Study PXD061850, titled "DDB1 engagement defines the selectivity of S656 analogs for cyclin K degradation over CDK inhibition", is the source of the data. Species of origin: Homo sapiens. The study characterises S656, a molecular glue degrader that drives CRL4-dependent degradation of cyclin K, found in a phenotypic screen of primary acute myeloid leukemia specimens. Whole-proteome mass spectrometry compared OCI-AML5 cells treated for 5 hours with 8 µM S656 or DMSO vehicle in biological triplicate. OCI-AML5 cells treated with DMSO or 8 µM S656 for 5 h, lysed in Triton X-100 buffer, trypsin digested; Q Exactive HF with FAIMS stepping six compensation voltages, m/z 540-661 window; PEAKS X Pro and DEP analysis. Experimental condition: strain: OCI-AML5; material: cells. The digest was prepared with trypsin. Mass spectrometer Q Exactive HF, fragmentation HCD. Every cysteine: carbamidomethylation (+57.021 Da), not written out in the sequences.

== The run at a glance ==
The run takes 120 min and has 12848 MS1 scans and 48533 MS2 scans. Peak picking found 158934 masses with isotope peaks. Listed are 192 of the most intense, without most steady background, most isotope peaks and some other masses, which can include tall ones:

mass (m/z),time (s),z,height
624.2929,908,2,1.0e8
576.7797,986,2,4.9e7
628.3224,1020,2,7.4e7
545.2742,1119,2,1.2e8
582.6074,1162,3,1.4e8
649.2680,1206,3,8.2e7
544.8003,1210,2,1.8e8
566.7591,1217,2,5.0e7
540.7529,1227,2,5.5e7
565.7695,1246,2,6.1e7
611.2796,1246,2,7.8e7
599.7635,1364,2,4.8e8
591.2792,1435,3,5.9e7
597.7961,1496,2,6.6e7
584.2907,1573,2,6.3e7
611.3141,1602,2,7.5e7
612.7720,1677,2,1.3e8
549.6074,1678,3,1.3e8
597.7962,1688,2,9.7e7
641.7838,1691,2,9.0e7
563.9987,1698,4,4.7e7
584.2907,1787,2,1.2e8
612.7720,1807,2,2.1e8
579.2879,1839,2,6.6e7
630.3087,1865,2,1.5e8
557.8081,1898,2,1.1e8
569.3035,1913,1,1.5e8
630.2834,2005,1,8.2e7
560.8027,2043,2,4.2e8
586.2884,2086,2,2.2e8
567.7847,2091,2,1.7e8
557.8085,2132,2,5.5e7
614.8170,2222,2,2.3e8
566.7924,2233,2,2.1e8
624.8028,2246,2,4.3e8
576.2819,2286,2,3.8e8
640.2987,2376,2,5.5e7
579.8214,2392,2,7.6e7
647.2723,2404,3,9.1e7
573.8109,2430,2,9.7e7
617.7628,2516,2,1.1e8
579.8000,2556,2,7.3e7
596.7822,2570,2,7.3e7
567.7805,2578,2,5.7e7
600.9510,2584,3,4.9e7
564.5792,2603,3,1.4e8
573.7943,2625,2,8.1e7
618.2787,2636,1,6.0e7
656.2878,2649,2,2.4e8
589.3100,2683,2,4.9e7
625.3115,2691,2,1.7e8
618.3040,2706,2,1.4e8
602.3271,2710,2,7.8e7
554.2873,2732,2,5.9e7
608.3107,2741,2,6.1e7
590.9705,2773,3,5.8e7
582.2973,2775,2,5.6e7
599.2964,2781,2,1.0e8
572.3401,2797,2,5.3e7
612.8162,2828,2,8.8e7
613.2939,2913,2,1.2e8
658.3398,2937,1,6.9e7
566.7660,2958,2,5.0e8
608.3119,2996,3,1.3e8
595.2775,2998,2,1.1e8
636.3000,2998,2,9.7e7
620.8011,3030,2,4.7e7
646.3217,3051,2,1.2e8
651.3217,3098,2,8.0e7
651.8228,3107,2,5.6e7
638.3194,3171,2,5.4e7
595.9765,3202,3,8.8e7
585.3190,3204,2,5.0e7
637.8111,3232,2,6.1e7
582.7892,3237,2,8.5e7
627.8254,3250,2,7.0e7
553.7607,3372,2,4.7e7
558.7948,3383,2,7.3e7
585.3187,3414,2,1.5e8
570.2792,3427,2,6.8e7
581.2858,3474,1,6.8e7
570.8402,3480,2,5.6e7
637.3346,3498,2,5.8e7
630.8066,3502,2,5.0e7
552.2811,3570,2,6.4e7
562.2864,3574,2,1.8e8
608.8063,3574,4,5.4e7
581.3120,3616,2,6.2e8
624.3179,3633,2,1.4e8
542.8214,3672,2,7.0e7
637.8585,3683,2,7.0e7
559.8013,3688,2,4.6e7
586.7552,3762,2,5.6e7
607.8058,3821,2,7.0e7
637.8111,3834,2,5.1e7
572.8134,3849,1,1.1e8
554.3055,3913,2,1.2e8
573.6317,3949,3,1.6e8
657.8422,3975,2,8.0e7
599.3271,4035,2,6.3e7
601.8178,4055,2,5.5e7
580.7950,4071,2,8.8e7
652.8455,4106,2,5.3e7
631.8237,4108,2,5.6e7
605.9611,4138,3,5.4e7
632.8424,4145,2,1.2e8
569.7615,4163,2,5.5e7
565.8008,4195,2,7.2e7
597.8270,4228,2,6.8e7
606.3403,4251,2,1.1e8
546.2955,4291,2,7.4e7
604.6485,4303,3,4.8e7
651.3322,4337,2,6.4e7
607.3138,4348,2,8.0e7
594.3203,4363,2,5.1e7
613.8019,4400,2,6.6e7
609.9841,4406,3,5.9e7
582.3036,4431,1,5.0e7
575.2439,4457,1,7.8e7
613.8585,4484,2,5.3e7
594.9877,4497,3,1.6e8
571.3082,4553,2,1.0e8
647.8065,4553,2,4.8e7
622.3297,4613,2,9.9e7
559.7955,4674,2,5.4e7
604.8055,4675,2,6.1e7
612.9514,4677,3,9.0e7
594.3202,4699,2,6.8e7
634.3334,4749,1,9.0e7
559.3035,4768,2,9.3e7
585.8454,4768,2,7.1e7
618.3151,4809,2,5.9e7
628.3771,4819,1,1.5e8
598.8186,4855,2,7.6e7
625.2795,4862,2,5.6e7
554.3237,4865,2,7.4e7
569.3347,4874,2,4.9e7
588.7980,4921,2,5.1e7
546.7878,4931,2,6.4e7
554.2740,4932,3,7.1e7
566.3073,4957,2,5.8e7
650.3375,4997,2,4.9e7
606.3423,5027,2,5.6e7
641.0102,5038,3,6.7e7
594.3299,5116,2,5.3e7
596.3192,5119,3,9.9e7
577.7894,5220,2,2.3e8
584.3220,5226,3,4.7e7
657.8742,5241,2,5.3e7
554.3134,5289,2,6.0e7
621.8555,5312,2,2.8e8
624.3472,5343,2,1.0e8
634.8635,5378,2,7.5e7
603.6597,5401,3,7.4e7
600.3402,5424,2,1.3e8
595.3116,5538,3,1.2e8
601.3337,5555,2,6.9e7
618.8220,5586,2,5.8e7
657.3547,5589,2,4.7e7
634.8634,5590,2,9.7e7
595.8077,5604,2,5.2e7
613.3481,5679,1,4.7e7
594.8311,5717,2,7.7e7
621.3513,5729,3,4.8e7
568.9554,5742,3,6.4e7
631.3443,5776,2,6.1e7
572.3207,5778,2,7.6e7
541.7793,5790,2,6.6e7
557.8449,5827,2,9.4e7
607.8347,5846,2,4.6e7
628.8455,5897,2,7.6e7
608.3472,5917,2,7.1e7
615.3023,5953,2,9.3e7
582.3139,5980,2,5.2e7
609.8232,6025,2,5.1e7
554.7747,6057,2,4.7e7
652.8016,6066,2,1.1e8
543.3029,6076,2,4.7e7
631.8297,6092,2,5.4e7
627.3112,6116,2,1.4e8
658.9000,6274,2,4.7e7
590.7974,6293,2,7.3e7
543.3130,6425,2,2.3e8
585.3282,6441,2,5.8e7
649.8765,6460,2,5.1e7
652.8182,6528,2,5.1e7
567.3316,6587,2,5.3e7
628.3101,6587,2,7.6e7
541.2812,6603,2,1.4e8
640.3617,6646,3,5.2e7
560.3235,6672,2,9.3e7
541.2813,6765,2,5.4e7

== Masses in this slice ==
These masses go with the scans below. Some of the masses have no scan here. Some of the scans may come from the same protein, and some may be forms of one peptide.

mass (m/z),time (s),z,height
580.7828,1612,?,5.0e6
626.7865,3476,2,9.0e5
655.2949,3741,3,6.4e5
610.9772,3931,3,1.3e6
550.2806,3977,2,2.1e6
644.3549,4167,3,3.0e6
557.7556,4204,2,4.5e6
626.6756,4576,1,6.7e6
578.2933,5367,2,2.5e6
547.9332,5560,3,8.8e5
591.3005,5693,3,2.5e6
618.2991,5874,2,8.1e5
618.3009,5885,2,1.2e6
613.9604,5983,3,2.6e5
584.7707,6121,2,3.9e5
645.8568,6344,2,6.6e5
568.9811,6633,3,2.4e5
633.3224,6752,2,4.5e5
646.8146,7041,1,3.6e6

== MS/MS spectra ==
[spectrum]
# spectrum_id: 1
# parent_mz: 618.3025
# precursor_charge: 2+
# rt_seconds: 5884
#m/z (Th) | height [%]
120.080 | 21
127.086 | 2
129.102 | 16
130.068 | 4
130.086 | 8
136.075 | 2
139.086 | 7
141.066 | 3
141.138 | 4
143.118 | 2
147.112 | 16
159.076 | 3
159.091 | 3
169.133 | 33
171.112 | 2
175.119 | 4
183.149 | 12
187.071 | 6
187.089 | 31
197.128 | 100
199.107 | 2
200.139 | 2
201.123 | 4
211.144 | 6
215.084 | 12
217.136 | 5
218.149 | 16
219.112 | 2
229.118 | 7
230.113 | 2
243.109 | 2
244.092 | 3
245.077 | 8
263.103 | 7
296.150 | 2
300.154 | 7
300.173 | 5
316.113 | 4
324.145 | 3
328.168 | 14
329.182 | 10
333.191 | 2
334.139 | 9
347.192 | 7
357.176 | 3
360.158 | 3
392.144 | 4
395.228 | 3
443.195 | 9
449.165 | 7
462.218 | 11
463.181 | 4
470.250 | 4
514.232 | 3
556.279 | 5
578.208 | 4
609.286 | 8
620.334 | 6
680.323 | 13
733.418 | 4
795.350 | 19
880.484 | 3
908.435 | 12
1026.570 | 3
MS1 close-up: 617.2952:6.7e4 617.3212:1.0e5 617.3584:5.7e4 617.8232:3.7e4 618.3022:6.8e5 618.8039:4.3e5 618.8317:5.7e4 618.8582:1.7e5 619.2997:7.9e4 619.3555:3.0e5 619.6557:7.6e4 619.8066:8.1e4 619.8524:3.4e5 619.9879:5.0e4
Annotated peaks: 197.128 is b(2); 169.133 is a(2); 120.080 is F immonium; 795.350 is y(7); 129.102 is y(1)-H2O; 218.149 is y(2); 147.112 is y(1); 328.168 is b(3); 680.323 is y(6); 908.435 is y(8); 462.218 is y(4); 329.182 is y(3)-H2O; 334.139 is internal DAF; 130.086 is y(1)-NH3; 609.286 is y(5); 245.077 is internal DE; 347.192 is y(3); 449.165 is internal DAFD; 229.118 is internal ID; 300.154 is internal IDA; 263.103 is internal FD; 187.071 is internal DA; 300.173 is a(3); 556.279 is b(5); 392.144 is internal FDE; 316.113 is internal DEA; 463.181 is internal AFDE; 201.123 is y(2)-NH3; 360.158 is internal MID; 159.076 is internal DA-CO; 200.139 is y(2)-H2O; 219.112 is internal AF
Call: (+26.02)-LGMIDAFDEAK
Confidence: 0.90
Source protein: Serpin B8 (SERPINB8, P50452)

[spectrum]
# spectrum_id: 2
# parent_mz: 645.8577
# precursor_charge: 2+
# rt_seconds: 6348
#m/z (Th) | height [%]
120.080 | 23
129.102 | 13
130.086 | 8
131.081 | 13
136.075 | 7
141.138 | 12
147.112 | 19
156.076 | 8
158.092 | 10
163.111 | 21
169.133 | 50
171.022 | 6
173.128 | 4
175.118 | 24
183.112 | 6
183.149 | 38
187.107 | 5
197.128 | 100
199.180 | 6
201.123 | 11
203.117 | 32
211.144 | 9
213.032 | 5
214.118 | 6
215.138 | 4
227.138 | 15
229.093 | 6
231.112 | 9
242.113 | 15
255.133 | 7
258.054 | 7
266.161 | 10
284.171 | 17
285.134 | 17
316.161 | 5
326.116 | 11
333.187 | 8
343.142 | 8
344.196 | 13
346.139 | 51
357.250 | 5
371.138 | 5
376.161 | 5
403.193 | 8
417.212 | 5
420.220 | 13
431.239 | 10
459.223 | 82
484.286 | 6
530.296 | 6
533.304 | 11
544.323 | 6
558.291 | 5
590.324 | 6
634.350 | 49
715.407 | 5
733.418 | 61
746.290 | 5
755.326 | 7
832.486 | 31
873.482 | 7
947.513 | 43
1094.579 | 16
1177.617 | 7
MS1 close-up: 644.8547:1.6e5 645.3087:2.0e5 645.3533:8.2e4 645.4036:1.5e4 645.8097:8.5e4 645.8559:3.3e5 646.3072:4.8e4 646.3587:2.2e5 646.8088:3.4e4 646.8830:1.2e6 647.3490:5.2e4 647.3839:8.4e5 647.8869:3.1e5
Annotated peaks: 197.128 is b(2); 459.223 is b(4); 733.418 is y(7); 169.133 is a(2); 634.350 is y(6); 947.513 is y(9); 832.486 is y(8); 175.118 is y(1); 120.080 is F immonium; 1094.579 is y(10); 344.196 is b(3); 420.220 is y(4); 533.304 is y(5); 201.123 is internal VT; 158.092 is y(1)-NH3; 333.187 is y(3); 403.193 is y(4)-NH3; 530.296 is a(5); 183.112 is internal VT-H2O; 715.407 is y(7)-H2O; 316.161 is y(3)-NH3; 558.291 is b(5); 173.128 is internal VT-CO; 215.138 is internal TL
Call: (+26.02)-IGFDVVTLSGTR
Confidence: 0.85
Source protein: Cancer-related nucleoside-triphosphatase (NTPCR, Q9BSD7)

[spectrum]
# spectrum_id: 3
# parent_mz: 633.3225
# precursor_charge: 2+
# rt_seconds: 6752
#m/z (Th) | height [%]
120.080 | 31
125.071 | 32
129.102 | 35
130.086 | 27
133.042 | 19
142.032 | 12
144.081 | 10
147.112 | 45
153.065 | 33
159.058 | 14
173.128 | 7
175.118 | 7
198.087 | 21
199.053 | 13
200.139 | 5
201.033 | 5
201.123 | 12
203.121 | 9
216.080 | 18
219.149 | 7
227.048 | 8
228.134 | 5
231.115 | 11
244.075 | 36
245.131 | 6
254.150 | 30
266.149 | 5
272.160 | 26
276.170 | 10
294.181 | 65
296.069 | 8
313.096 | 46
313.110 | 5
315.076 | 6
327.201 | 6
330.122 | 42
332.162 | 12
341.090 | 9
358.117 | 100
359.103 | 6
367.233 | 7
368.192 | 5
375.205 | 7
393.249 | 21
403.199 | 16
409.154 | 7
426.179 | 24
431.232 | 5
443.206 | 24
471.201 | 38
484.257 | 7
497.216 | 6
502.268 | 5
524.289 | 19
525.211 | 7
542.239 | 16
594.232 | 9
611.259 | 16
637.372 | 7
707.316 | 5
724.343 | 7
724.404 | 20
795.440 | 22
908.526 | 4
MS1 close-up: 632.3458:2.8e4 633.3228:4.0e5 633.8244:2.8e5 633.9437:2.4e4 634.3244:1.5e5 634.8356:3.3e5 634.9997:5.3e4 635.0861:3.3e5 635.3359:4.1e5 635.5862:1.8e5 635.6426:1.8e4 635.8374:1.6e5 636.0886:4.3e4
Annotated peaks: 358.117 is b(3); 294.181 is y(2); 147.112 is y(1); 330.122 is a(3); 471.201 is b(4); 244.075 is b(2); 129.102 is y(1)-H2O; 120.080 is F immonium; 254.150 is internal IAS-H2O; 130.086 is y(1)-NH3; 272.160 is internal IAS; 443.206 is a(4); 795.440 is y(7); 393.249 is y(3); 724.404 is y(6); 133.042 is C(cam) immonium; 524.289 is y(4); 216.080 is a(2); 403.199 is internal ASIM; 611.259 is b(6)-H2O; 542.239 is b(5); 159.058 is a(1); 201.123 is internal SI; 332.162 is internal SIM; 231.115 is internal MV; 276.170 is y(2)-H2O; 341.090 is b(3)-NH3; 203.121 is internal MV-CO; 525.211 is b(5)-NH3; 173.128 is internal SI-CO; 724.343 is b(7)-H2O; 637.372 is y(5); 245.131 is internal IM; 228.134 is internal NI; 200.139 is internal NI-CO; 431.232 is internal SIMV; 908.526 is y(8)
Call: (+26.02)-CGNIASIMVFK
Confidence: 0.90
Source protein: Serine/threonine-protein phosphatase 6 catalytic subunit (PPP6C, O00743)

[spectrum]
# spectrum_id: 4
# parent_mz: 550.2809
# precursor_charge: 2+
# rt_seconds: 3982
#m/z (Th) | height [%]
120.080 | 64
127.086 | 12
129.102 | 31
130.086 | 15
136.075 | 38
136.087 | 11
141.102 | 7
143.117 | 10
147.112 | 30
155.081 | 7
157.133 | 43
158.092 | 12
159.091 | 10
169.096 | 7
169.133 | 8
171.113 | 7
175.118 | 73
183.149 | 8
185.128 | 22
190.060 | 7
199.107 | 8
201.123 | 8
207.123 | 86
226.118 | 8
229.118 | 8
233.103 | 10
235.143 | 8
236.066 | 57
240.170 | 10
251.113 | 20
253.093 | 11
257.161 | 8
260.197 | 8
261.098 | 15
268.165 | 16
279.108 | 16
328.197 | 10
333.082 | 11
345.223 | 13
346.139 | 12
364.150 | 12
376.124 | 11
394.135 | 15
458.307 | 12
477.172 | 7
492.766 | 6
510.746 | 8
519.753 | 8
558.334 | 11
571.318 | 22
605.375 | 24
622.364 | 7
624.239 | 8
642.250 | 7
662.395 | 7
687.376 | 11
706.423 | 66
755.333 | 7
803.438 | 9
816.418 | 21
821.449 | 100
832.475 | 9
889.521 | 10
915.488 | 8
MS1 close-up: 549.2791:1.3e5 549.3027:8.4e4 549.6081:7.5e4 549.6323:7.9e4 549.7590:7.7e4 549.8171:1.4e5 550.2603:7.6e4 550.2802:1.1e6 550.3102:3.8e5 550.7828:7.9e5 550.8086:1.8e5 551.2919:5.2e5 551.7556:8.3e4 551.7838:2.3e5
Annotated peaks: 821.449 is y(7); 175.118 is y(1); 706.423 is y(6); 120.080 is F immonium; 157.133 is internal LA-CO; 605.375 is y(5); 185.128 is internal LA; 251.113 is a(2); 279.108 is b(2); 394.135 is b(3); 261.098 is b(2)-H2O; 345.223 is y(3); 158.092 is y(1)-NH3; 458.307 is y(4); 346.139 is internal DTF-H2O; 364.150 is internal DTF; 253.093 is internal HD; 376.124 is b(3)-H2O; 328.197 is y(3)-NH3; 143.117 is internal AV-CO; 803.438 is y(7)-H2O; 257.161 is y(2)-NH3; 624.239 is b(5)-H2O; 477.172 is b(4)-H2O; 755.333 is b(6); 642.250 is b(5); 171.113 is internal AV
Call: (+26.02)-DHDTFLAVR
Confidence: 0.80
Source protein: Vesicular integral-membrane protein VIP36 (LMAN2, Q12907), if the peptide is right

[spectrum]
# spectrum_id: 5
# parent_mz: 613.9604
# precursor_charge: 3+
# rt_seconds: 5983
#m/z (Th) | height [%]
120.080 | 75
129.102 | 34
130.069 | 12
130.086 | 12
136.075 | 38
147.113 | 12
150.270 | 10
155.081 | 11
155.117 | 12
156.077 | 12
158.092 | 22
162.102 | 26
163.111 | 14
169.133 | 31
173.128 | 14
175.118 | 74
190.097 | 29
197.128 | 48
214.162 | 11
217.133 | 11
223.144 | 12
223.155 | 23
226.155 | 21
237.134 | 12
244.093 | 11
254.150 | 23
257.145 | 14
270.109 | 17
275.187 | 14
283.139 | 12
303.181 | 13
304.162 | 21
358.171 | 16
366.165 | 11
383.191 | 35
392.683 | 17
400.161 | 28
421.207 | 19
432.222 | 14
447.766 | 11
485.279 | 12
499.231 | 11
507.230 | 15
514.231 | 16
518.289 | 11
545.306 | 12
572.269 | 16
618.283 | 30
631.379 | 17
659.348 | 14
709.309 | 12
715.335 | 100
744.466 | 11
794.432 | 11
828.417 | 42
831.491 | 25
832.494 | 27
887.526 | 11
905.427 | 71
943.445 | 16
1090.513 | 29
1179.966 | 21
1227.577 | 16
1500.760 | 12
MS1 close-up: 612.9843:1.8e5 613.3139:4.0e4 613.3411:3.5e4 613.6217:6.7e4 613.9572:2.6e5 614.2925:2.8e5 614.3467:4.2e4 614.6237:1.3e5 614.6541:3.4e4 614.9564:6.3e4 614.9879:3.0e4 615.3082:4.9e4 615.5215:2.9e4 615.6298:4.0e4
Annotated peaks: 715.335 is y(6); 120.080 is F immonium; 175.118 is y(1); 828.417 is y(7); 383.191 is b(3); 618.283 is y(5); 1090.513 is y(9); 400.161 is internal HFD; 254.150 is b(2); 158.092 is y(1)-NH3; 304.162 is y(2); 226.155 is a(2); 514.231 is b(4); 943.445 is y(8); 1227.577 is y(10); 358.171 is y(6)^2; 283.139 is internal PGQ; 366.165 is b(3)-NH3; 499.231 is internal VHFD
Call: (+26.02)-INEMVHFDLPGQEER
Confidence: 0.90
Source protein: ATPase family AAA domain-containing protein 3A (ATAD3A, Q9NVI7)

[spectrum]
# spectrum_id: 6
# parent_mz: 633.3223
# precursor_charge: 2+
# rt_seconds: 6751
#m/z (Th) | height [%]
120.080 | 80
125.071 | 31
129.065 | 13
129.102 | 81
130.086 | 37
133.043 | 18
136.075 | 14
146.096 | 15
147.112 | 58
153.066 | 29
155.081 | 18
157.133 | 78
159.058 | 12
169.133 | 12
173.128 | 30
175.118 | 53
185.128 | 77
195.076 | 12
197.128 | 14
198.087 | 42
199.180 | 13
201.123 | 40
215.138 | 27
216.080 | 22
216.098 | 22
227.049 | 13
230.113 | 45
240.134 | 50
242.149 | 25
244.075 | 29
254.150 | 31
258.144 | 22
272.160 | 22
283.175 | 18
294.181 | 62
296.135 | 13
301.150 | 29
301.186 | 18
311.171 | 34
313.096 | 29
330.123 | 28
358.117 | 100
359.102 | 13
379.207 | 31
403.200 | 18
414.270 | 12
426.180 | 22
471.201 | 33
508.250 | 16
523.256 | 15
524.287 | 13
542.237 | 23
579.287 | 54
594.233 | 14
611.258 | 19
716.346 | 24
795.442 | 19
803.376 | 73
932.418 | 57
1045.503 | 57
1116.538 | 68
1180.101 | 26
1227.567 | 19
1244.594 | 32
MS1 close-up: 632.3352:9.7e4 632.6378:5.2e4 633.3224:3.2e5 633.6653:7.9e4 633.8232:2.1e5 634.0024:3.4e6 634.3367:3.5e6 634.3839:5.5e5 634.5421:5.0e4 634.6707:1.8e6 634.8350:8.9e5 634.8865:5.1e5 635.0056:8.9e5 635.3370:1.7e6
Same precursor as scan 3 and at about the same time. Recurring here: that scan's b(2), b(3), b(4), b(5), y(1), y(2), y(4) and y(7).
Annotated peaks: 358.117 is b(3); 129.102 is y(1)-H2O; 120.080 is F immonium; 294.181 is y(2); 147.112 is y(1); 130.086 is y(1)-NH3; 471.201 is b(4); 254.150 is internal IAS-H2O; 244.075 is b(2); 330.123 is a(3); 542.237 is b(5); 216.080 is a(2); 272.160 is internal IAS; 611.258 is b(6)-H2O; 795.442 is y(7); 133.043 is C(cam) immonium; 403.200 is internal ASIM; 524.287 is y(4); 159.058 is a(1)
Call: (+26.02)-CGNIASIMVFK
Confidence: 0.85
Source protein: Serine/threonine-protein phosphatase 6 catalytic subunit (PPP6C, O00743)

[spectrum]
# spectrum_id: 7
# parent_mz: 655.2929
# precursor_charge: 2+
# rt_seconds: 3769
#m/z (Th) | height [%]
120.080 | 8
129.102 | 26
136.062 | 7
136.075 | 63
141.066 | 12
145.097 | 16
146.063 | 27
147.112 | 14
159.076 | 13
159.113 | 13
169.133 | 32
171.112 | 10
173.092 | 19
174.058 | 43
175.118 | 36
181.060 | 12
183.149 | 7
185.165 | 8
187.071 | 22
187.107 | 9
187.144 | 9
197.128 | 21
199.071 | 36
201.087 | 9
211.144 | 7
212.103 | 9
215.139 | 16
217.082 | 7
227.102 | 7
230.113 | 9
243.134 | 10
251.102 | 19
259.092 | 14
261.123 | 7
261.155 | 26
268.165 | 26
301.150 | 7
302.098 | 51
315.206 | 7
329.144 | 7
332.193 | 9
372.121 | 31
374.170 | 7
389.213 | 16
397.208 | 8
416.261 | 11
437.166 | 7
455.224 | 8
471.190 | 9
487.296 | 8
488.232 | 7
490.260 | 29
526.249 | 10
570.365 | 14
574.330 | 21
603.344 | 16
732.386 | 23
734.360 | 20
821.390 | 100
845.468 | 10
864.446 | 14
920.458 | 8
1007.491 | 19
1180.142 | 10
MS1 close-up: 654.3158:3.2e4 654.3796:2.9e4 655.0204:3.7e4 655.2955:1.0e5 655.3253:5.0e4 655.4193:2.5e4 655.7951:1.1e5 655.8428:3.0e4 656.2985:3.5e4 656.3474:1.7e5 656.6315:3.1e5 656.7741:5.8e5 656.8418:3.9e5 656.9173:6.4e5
Annotated peaks: 821.390 is y(8); 174.058 is b(1); 175.118 is y(1); 372.121 is b(3)-H2O; 146.063 is a(1); 574.330 is y(6); 734.360 is y(7); 1007.491 is y(10); 416.261 is y(4); 212.103 is internal SAA-H2O; 471.190 is b(4)-H2O; 230.113 is internal SAA; 920.458 is y(9); 487.296 is y(5); 301.150 is internal SAAA
Call: (+42.01)-MESVSCSAAAVR
Confidence: 0.90
Source protein: Tubulin-specific chaperone C (TBCC, Q15814)

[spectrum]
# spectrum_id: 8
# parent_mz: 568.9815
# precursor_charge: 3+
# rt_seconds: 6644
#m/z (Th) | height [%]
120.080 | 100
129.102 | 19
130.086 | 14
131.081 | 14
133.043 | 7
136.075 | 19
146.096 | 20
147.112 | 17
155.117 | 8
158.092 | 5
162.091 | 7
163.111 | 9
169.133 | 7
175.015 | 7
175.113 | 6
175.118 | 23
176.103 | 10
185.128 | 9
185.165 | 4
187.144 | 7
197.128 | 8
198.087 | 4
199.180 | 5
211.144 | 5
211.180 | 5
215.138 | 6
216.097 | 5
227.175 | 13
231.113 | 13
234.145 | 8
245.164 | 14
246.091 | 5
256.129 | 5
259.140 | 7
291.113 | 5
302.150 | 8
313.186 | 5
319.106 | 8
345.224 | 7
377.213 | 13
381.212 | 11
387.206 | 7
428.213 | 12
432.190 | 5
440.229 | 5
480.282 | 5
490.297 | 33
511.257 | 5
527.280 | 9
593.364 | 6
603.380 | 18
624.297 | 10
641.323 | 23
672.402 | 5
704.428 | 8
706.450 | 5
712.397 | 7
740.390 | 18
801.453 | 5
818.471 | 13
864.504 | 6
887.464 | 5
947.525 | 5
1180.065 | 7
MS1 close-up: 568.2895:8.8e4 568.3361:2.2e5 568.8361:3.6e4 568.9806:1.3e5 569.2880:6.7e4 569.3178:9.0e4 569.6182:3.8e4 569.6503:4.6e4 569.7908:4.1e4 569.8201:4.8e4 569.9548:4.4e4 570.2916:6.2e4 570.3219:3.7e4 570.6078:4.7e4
Annotated peaks: 120.080 is F immonium; 490.297 is y(4); 641.323 is b(6); 175.118 is y(1); 740.390 is b(7); 603.380 is y(5); 818.471 is y(7); 377.213 is y(3); 227.175 is internal IL; 428.213 is b(4); 624.297 is b(6)-NH3; 527.280 is b(5); 704.428 is y(6); 155.117 is b(1); 197.128 is internal TI-H2O; 259.140 is y(2)-NH3; 712.397 is a(7); 187.144 is internal TI-CO; 215.138 is internal TI; 313.186 is b(3); 887.464 is b(8); 216.097 is internal NT; 158.092 is y(1)-NH3; 199.180 is internal IL-CO; 947.525 is y(8)-H2O; 198.087 is internal NT-H2O
Call: (+26.02)-KGTDVNVFNTILTTR
Confidence: 0.80
Source protein: Annexin A1 (ANXA1, P04083), if the peptide is right

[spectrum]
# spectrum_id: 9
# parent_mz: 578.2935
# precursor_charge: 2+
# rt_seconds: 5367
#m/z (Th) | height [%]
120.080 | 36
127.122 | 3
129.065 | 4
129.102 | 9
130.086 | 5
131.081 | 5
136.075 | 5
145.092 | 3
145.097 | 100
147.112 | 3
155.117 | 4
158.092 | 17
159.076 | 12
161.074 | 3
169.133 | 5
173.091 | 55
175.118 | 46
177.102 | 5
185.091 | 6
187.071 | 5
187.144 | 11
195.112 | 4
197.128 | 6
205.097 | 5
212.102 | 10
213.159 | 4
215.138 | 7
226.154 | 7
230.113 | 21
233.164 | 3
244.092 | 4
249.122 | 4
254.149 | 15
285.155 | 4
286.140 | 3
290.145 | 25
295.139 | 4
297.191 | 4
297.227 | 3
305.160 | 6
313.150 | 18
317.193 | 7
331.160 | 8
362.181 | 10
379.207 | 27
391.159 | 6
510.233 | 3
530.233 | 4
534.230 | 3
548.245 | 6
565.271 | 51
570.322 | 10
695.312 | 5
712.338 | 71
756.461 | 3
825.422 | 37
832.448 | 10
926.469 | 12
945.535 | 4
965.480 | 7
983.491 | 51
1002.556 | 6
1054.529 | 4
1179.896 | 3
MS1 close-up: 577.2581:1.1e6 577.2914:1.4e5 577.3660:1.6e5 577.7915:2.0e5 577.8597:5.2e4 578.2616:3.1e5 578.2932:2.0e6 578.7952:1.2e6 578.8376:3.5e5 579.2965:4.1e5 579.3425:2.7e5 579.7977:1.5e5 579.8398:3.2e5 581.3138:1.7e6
Annotated peaks: 145.097 is a(2); 712.338 is y(6); 173.091 is b(2); 983.491 is y(9); 565.271 is y(5); 175.118 is y(1); 825.422 is y(7); 120.080 is F immonium; 379.207 is y(3); 230.113 is b(3); 313.150 is b(4)-H2O; 158.092 is y(1)-NH3; 926.469 is y(8); 159.076 is internal GT; 187.144 is internal TL-CO; 362.181 is y(3)-NH3; 212.102 is b(3)-H2O; 331.160 is b(4); 965.480 is y(9)-H2O; 215.138 is internal TL; 391.159 is internal FGEG; 305.160 is y(2)-NH3; 197.128 is internal TL-H2O; 548.245 is y(5)-NH3; 205.097 is internal FG; 131.081 is internal GT-CO; 177.102 is internal FG-CO; 187.071 is internal GE; 695.312 is y(6)-NH3; 1054.529 is y(10); 129.065 is internal AG; 244.092 is internal GEG
Call: TAGTLFGEGFR
Confidence: 0.99
Source protein: ATPase family AAA domain-containing protein 3A (ATAD3A, Q9NVI7) (or a close relative)

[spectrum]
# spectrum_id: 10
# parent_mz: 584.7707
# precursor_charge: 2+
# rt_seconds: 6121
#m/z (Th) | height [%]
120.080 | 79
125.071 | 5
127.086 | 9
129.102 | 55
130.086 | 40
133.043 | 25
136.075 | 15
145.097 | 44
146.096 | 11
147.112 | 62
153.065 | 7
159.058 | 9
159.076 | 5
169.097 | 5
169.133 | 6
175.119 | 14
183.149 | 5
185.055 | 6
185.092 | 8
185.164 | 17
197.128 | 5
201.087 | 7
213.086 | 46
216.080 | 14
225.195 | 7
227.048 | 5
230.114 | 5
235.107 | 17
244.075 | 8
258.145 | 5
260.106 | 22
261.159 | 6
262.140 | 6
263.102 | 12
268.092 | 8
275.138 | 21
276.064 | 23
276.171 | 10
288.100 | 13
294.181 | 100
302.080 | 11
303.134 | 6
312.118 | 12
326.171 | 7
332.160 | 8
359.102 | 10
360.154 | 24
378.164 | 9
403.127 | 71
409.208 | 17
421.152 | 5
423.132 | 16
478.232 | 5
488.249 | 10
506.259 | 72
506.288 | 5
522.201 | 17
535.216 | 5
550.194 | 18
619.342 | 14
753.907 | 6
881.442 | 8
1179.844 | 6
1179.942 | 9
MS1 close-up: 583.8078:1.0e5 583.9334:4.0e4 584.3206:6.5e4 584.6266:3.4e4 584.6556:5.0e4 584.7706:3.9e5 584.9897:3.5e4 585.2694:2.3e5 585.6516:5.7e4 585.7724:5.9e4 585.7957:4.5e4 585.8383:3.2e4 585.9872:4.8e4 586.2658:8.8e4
Annotated peaks: 294.181 is y(2); 120.080 is F immonium; 506.259 is y(4); 403.127 is b(3); 147.112 is y(1); 129.102 is y(1)-H2O; 213.086 is internal PD; 130.086 is y(1)-NH3; 133.043 is C(cam) immonium; 360.154 is internal PDF; 276.064 is internal CD; 260.106 is a(2); 550.194 is b(4); 522.201 is a(4); 235.107 is internal DF-CO; 409.208 is y(3); 423.132 is internal CDF; 619.342 is y(5); 288.100 is b(2); 263.102 is internal DF; 276.171 is y(2)-H2O; 488.249 is y(4)-H2O; 881.442 is y(7); 185.092 is internal PD-CO; 326.171 is internal LPD; 261.159 is internal FL
Call: (+26.02)-TCDFLPDFK
Confidence: 0.90
Source protein: Serpin B8 (SERPINB8, P50452)

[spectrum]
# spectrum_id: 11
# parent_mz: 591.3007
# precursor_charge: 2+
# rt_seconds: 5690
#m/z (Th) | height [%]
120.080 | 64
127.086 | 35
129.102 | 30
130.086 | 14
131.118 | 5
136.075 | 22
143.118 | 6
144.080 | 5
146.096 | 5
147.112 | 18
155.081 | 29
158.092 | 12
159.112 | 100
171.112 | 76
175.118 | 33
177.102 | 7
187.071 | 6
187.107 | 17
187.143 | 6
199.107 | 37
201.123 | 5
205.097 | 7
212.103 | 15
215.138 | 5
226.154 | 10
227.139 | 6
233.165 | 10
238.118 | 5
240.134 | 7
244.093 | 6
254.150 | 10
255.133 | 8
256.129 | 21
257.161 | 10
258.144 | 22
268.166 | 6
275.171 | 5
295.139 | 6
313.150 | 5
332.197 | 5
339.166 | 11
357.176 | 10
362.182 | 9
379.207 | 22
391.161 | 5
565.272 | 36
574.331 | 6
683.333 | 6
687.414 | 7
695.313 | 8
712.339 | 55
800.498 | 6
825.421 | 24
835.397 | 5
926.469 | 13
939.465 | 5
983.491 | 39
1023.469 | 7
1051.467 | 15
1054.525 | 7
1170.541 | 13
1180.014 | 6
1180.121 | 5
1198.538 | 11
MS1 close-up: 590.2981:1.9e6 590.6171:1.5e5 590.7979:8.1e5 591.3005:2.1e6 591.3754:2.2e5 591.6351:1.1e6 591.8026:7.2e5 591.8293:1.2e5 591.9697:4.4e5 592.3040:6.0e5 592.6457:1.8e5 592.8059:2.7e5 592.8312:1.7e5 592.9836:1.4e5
Against scan 9, the neutral mass is about 26.01 Da heavier. The peaks in common include scan 9's y(1), y(3), y(5), y(6), y(7), y(8), y(9) and y(10). Moved by the same mass: that scan's b(2) to 199.107, b(3) to 256.129, b(4) to 357.176.
Annotated peaks: 171.112 is a(2); 120.080 is F immonium; 712.339 is y(6); 983.491 is y(9); 199.107 is b(2); 565.272 is y(5); 175.118 is y(1); 825.421 is y(7); 379.207 is y(3); 256.129 is b(3); 926.469 is y(8); 158.092 is y(1)-NH3; 339.166 is b(4)-H2O; 357.176 is b(4); 362.182 is y(3)-NH3; 695.313 is y(6)-NH3; 177.102 is internal FG-CO; 205.097 is internal FG; 1054.525 is y(10); 187.071 is internal GE; 187.143 is internal TL-CO; 244.093 is internal GEG; 391.161 is internal FGEG; 238.118 is b(3)-H2O; 215.138 is internal TL
Call: (+26.02)-TAGTLFGEGFR
Confidence: 0.75
Source protein: ATPase family AAA domain-containing protein 3A (ATAD3A, Q9NVI7) (or a close relative), if the peptide is right

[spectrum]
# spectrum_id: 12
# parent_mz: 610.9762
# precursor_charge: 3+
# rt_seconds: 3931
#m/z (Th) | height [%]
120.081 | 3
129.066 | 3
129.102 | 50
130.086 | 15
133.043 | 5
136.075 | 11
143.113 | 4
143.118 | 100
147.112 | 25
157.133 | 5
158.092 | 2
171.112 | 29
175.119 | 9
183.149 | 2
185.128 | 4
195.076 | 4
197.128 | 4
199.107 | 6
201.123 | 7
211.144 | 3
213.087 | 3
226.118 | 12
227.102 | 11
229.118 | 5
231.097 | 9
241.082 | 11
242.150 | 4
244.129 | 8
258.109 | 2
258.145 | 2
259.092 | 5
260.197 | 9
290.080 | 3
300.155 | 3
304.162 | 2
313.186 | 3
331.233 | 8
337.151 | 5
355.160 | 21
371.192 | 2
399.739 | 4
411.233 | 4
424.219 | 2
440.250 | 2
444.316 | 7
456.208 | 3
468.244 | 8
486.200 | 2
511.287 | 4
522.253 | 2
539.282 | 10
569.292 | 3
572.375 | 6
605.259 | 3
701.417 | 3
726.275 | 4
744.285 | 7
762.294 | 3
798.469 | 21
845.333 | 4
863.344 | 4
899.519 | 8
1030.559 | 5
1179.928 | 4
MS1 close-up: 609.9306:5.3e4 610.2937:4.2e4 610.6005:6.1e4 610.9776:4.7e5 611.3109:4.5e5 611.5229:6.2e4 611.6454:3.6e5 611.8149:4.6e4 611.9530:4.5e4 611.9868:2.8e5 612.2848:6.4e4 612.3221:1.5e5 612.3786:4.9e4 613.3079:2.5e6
Annotated peaks: 143.118 is a(2); 129.102 is y(1)-H2O; 171.112 is b(2); 147.112 is y(1); 355.160 is internal PEQ; 798.469 is y(7); 130.086 is y(1)-NH3; 227.102 is internal PE; 241.082 is internal EE-H2O; 539.282 is internal PEQLA; 260.197 is y(2); 231.097 is internal EE-CO; 331.233 is y(3); 899.519 is y(8); 468.244 is internal PEQL; 244.129 is internal DK; 201.123 is internal VE-CO; 444.316 is y(4); 199.107 is internal TP; 572.375 is y(5); 259.092 is internal EE; 337.151 is internal PEQ-H2O; 1030.559 is y(9); 157.133 is internal LA-CO; 229.118 is internal VE; 399.739 is y(7)^2; 185.128 is internal LA; 242.150 is internal QL; 456.208 is internal TPEQ; 300.155 is b(3); 701.417 is y(6); 313.186 is internal QLA; 258.109 is internal EQ; 371.192 is internal EQL
Call: AVEEEDKMTPEQLAIK
Confidence: 0.99
Source protein: 26S proteasome non-ATPase regulatory subunit 14 (PSMD14, O00487)

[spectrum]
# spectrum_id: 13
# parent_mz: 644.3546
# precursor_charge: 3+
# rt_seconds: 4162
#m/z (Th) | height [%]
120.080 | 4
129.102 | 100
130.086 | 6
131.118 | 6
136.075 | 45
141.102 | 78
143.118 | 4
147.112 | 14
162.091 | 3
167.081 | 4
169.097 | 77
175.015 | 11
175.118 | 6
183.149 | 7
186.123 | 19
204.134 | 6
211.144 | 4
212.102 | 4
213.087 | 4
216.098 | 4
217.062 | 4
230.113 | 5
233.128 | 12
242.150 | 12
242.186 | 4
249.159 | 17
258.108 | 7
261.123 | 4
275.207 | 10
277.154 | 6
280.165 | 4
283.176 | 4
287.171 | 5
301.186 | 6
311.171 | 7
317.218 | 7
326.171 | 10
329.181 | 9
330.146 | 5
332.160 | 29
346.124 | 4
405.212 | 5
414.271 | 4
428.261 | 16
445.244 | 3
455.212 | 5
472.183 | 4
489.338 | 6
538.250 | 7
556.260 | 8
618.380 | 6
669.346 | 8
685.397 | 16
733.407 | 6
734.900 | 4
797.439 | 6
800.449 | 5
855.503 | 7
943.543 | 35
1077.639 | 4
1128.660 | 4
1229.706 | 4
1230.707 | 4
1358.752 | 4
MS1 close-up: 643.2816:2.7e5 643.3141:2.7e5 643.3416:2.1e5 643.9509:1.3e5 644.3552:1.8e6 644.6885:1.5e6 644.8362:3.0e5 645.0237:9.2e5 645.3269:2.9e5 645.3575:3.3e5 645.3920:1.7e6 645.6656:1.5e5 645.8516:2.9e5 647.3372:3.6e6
Annotated peaks: 129.102 is y(1)-H2O; 141.102 is a(2); 169.097 is b(2); 136.075 is Y immonium; 943.543 is y(8); 332.160 is b(3); 186.123 is internal GK; 249.159 is internal YL-CO; 147.112 is y(1); 242.150 is internal LQ; 275.207 is y(2); 326.171 is internal PLD; 556.260 is internal PLDET; 669.346 is internal PLDETL; 258.108 is internal QE; 183.149 is internal PL-CO; 618.380 is y(5); 733.407 is y(6); 277.154 is internal YL; 489.338 is y(4); 130.086 is y(1)-NH3; 287.171 is internal TGK; 455.212 is internal PLDE; 405.212 is internal YLQ; 230.113 is internal QE-CO; 800.449 is y(14)^2; 283.176 is internal GKP; 734.900 is y(13)-H2O^2; 1358.752 is y(12); 242.186 is internal LK; 1128.660 is y(10); 1230.707 is y(11)+i; 346.124 is internal DET; 211.144 is internal PL; 1229.706 is y(11); 445.244 is b(4)
Call: (+26.02)-AAYLQETGKPLDETLKK
Confidence: 0.85
Source protein: Annexin A1 (ANXA1, P04083)

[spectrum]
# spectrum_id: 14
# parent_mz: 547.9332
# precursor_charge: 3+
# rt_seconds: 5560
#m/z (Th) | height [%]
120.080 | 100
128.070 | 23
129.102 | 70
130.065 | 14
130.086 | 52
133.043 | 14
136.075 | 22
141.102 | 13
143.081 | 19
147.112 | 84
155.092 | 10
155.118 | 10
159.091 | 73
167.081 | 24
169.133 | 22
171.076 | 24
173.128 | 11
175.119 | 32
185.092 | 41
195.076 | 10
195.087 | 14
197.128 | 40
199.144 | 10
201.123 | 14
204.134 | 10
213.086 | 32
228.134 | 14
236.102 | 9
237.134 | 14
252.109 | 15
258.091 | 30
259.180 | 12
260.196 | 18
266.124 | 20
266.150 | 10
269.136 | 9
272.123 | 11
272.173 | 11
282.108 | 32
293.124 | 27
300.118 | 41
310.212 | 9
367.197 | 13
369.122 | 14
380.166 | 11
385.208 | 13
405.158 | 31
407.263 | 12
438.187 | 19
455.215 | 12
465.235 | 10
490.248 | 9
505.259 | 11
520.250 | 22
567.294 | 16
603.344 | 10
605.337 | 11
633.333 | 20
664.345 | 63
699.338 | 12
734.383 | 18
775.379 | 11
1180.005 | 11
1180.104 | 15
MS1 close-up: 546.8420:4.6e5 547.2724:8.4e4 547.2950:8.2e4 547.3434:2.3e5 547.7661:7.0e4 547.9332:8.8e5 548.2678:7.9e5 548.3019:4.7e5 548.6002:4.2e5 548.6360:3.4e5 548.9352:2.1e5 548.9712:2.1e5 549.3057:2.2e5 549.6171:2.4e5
Annotated peaks: 120.080 is F immonium; 147.112 is y(1); 159.091 is W immonium; 129.102 is y(1)-H2O; 664.345 is y(5); 130.086 is y(1)-NH3; 185.092 is a(2); 300.118 is b(3); 213.086 is b(2); 282.108 is b(3)-H2O; 405.158 is internal PCF; 258.091 is internal PC; 128.070 is a(1); 266.124 is internal HQ; 438.187 is internal WNH; 260.196 is y(2); 567.294 is y(4); 252.109 is internal NH; 201.123 is internal SI; 133.043 is C(cam) immonium; 407.263 is y(3); 272.123 is a(3); 173.128 is internal SI-CO; 380.166 is internal NHQ; 775.379 is y(6)-NH3; 195.076 is b(2)-H2O; 465.235 is y(7)^2; 204.134 is y(3)^2
Call: (+26.02)-EGSIWNHQPCFLK
Confidence: 0.85
Source protein: Vesicular integral-membrane protein VIP36 (LMAN2, Q12907)

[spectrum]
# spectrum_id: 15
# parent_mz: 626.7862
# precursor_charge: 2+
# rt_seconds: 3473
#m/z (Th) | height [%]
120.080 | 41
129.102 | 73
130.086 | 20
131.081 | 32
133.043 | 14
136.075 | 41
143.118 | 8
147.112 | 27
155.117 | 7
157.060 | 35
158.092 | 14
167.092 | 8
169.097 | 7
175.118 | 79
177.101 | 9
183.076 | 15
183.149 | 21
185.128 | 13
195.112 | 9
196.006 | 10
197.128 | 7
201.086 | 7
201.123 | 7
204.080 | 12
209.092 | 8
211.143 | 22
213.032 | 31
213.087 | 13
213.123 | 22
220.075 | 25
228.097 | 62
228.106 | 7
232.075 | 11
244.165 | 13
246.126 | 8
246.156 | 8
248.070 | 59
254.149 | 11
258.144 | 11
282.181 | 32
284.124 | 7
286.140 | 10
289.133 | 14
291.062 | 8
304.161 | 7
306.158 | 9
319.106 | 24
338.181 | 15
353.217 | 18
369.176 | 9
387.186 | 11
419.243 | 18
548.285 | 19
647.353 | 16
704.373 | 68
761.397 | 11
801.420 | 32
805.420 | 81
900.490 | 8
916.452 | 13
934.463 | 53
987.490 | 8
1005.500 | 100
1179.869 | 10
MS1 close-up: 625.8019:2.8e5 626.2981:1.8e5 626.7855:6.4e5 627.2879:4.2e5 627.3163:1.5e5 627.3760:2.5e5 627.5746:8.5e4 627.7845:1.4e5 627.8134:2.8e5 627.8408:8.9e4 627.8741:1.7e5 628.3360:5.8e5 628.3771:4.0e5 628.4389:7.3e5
Annotated peaks: 1005.500 is y(9); 805.420 is y(7); 175.118 is y(1); 704.373 is y(6); 248.070 is b(2); 934.463 is y(8); 220.075 is a(2); 319.106 is b(3); 548.285 is y(4); 419.243 is y(3); 647.353 is y(5); 183.076 is internal AE-H2O; 158.092 is y(1)-NH3; 289.133 is y(2)-NH3; 133.043 is C(cam) immonium; 916.452 is y(8)-H2O; 204.080 is internal CA-CO; 387.186 is internal ETGV; 232.075 is internal CA; 258.144 is internal TGV; 286.140 is internal GVE; 306.158 is y(2); 987.490 is y(9)-H2O; 201.086 is internal AE
Call: SCAETGVELMR
Confidence: 0.99
Source protein: Ubiquitin-like domain-containing CTD phosphatase 1 (UBLCP1, Q8WVY7)

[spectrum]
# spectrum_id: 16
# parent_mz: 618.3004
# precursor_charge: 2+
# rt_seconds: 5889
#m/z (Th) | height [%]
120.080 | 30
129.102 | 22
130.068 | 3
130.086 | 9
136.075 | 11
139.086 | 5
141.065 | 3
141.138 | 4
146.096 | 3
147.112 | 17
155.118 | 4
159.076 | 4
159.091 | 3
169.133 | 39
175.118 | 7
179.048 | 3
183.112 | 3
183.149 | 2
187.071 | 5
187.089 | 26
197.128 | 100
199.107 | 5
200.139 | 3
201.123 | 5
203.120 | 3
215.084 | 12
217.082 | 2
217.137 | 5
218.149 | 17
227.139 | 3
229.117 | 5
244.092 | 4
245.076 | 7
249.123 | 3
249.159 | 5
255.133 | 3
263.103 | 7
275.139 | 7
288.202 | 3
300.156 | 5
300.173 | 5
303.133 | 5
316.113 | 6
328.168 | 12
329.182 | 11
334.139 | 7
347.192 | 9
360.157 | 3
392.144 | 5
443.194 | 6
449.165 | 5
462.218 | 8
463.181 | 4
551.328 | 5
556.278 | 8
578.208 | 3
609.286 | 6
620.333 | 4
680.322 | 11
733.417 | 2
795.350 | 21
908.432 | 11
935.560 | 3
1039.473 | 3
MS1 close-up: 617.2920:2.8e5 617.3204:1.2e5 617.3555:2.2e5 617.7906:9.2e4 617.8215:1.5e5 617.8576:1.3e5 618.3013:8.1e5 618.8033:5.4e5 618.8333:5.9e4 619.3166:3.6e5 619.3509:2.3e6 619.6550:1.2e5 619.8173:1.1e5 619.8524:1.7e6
Same precursor as scan 1 and at about the same time. Shared peaks include that scan's y(1), y(2), y(3), y(4), y(5), y(6), y(7) and y(8).
Annotated peaks: 197.128 is b(2); 169.133 is a(2); 120.080 is F immonium; 129.102 is y(1)-H2O; 795.350 is y(7); 147.112 is y(1); 218.149 is y(2); 328.168 is b(3); 680.322 is y(6); 329.182 is y(3)-H2O; 908.432 is y(8); 347.192 is y(3); 130.086 is y(1)-NH3; 556.278 is b(5); 462.218 is y(4); 245.076 is internal DE; 263.103 is internal FD; 334.139 is internal DAF; 609.286 is y(5); 316.113 is internal DEA; 392.144 is internal FDE; 449.165 is internal DAFD; 300.156 is internal IDA; 201.123 is y(2)-NH3; 300.173 is a(3); 229.117 is internal ID; 187.071 is internal DA; 159.076 is internal DA-CO; 463.181 is internal AFDE; 360.157 is internal MID; 200.139 is y(2)-H2O; 1039.473 is y(9); 217.082 is internal DE-CO
Call: (+26.02)-LGMIDAFDEAK
Confidence: 0.90
Source protein: Serpin B8 (SERPINB8, P50452)

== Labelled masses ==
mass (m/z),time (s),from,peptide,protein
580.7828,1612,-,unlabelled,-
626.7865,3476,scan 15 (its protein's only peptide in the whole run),SCAETGVELMR,UBLCP1 (rests on one peptide)
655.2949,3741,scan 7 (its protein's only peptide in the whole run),(+42.01)-MESVSCSAAAVR,TBCC (rests on one peptide)
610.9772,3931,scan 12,AVEEEDKMTPEQLAIK,PSMD14
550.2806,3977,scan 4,(+26.02)-DHDTFLAVR (uncertain),"LMAN2, if the peptide is right"
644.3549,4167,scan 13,(+26.02)-AAYLQETGKPLDETLKK,ANXA1
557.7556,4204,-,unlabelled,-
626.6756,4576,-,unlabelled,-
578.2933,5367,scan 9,TAGTLFGEGFR,ATAD3A (or a close relative)
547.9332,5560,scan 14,(+26.02)-EGSIWNHQPCFLK,LMAN2
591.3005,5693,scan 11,(+26.02)-TAGTLFGEGFR (uncertain),"ATAD3A (or a close relative), if the peptide is right"
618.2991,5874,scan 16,(+26.02)-LGMIDAFDEAK,SERPINB8
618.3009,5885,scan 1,(+26.02)-LGMIDAFDEAK,SERPINB8
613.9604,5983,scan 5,(+26.02)-INEMVHFDLPGQEER,ATAD3A
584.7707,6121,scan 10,(+26.02)-TCDFLPDFK,SERPINB8
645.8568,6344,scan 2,(+26.02)-IGFDVVTLSGTR,NTPCR
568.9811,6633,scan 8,(+26.02)-KGTDVNVFNTILTTR (uncertain),"ANXA1, if the peptide is right"
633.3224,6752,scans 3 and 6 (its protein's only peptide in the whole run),(+26.02)-CGNIASIMVFK,PPP6C (rests on one peptide)
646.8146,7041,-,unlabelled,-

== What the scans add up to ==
- Scans 1, 10 and 16: 2 peptides of Serpin B8 (SERPINB8, P50452). These scans cover residues 97-105 and 286-296 of its 374 residues.
- Scans 5 and 9: 2 peptides of ATPase family AAA domain-containing protein 3A (ATAD3A, Q9NVI7). These scans cover residues 228-238 and 467-481 of its 586 residues. 1 of the peptides could also come from a close relative. Scan 11 may belong here too.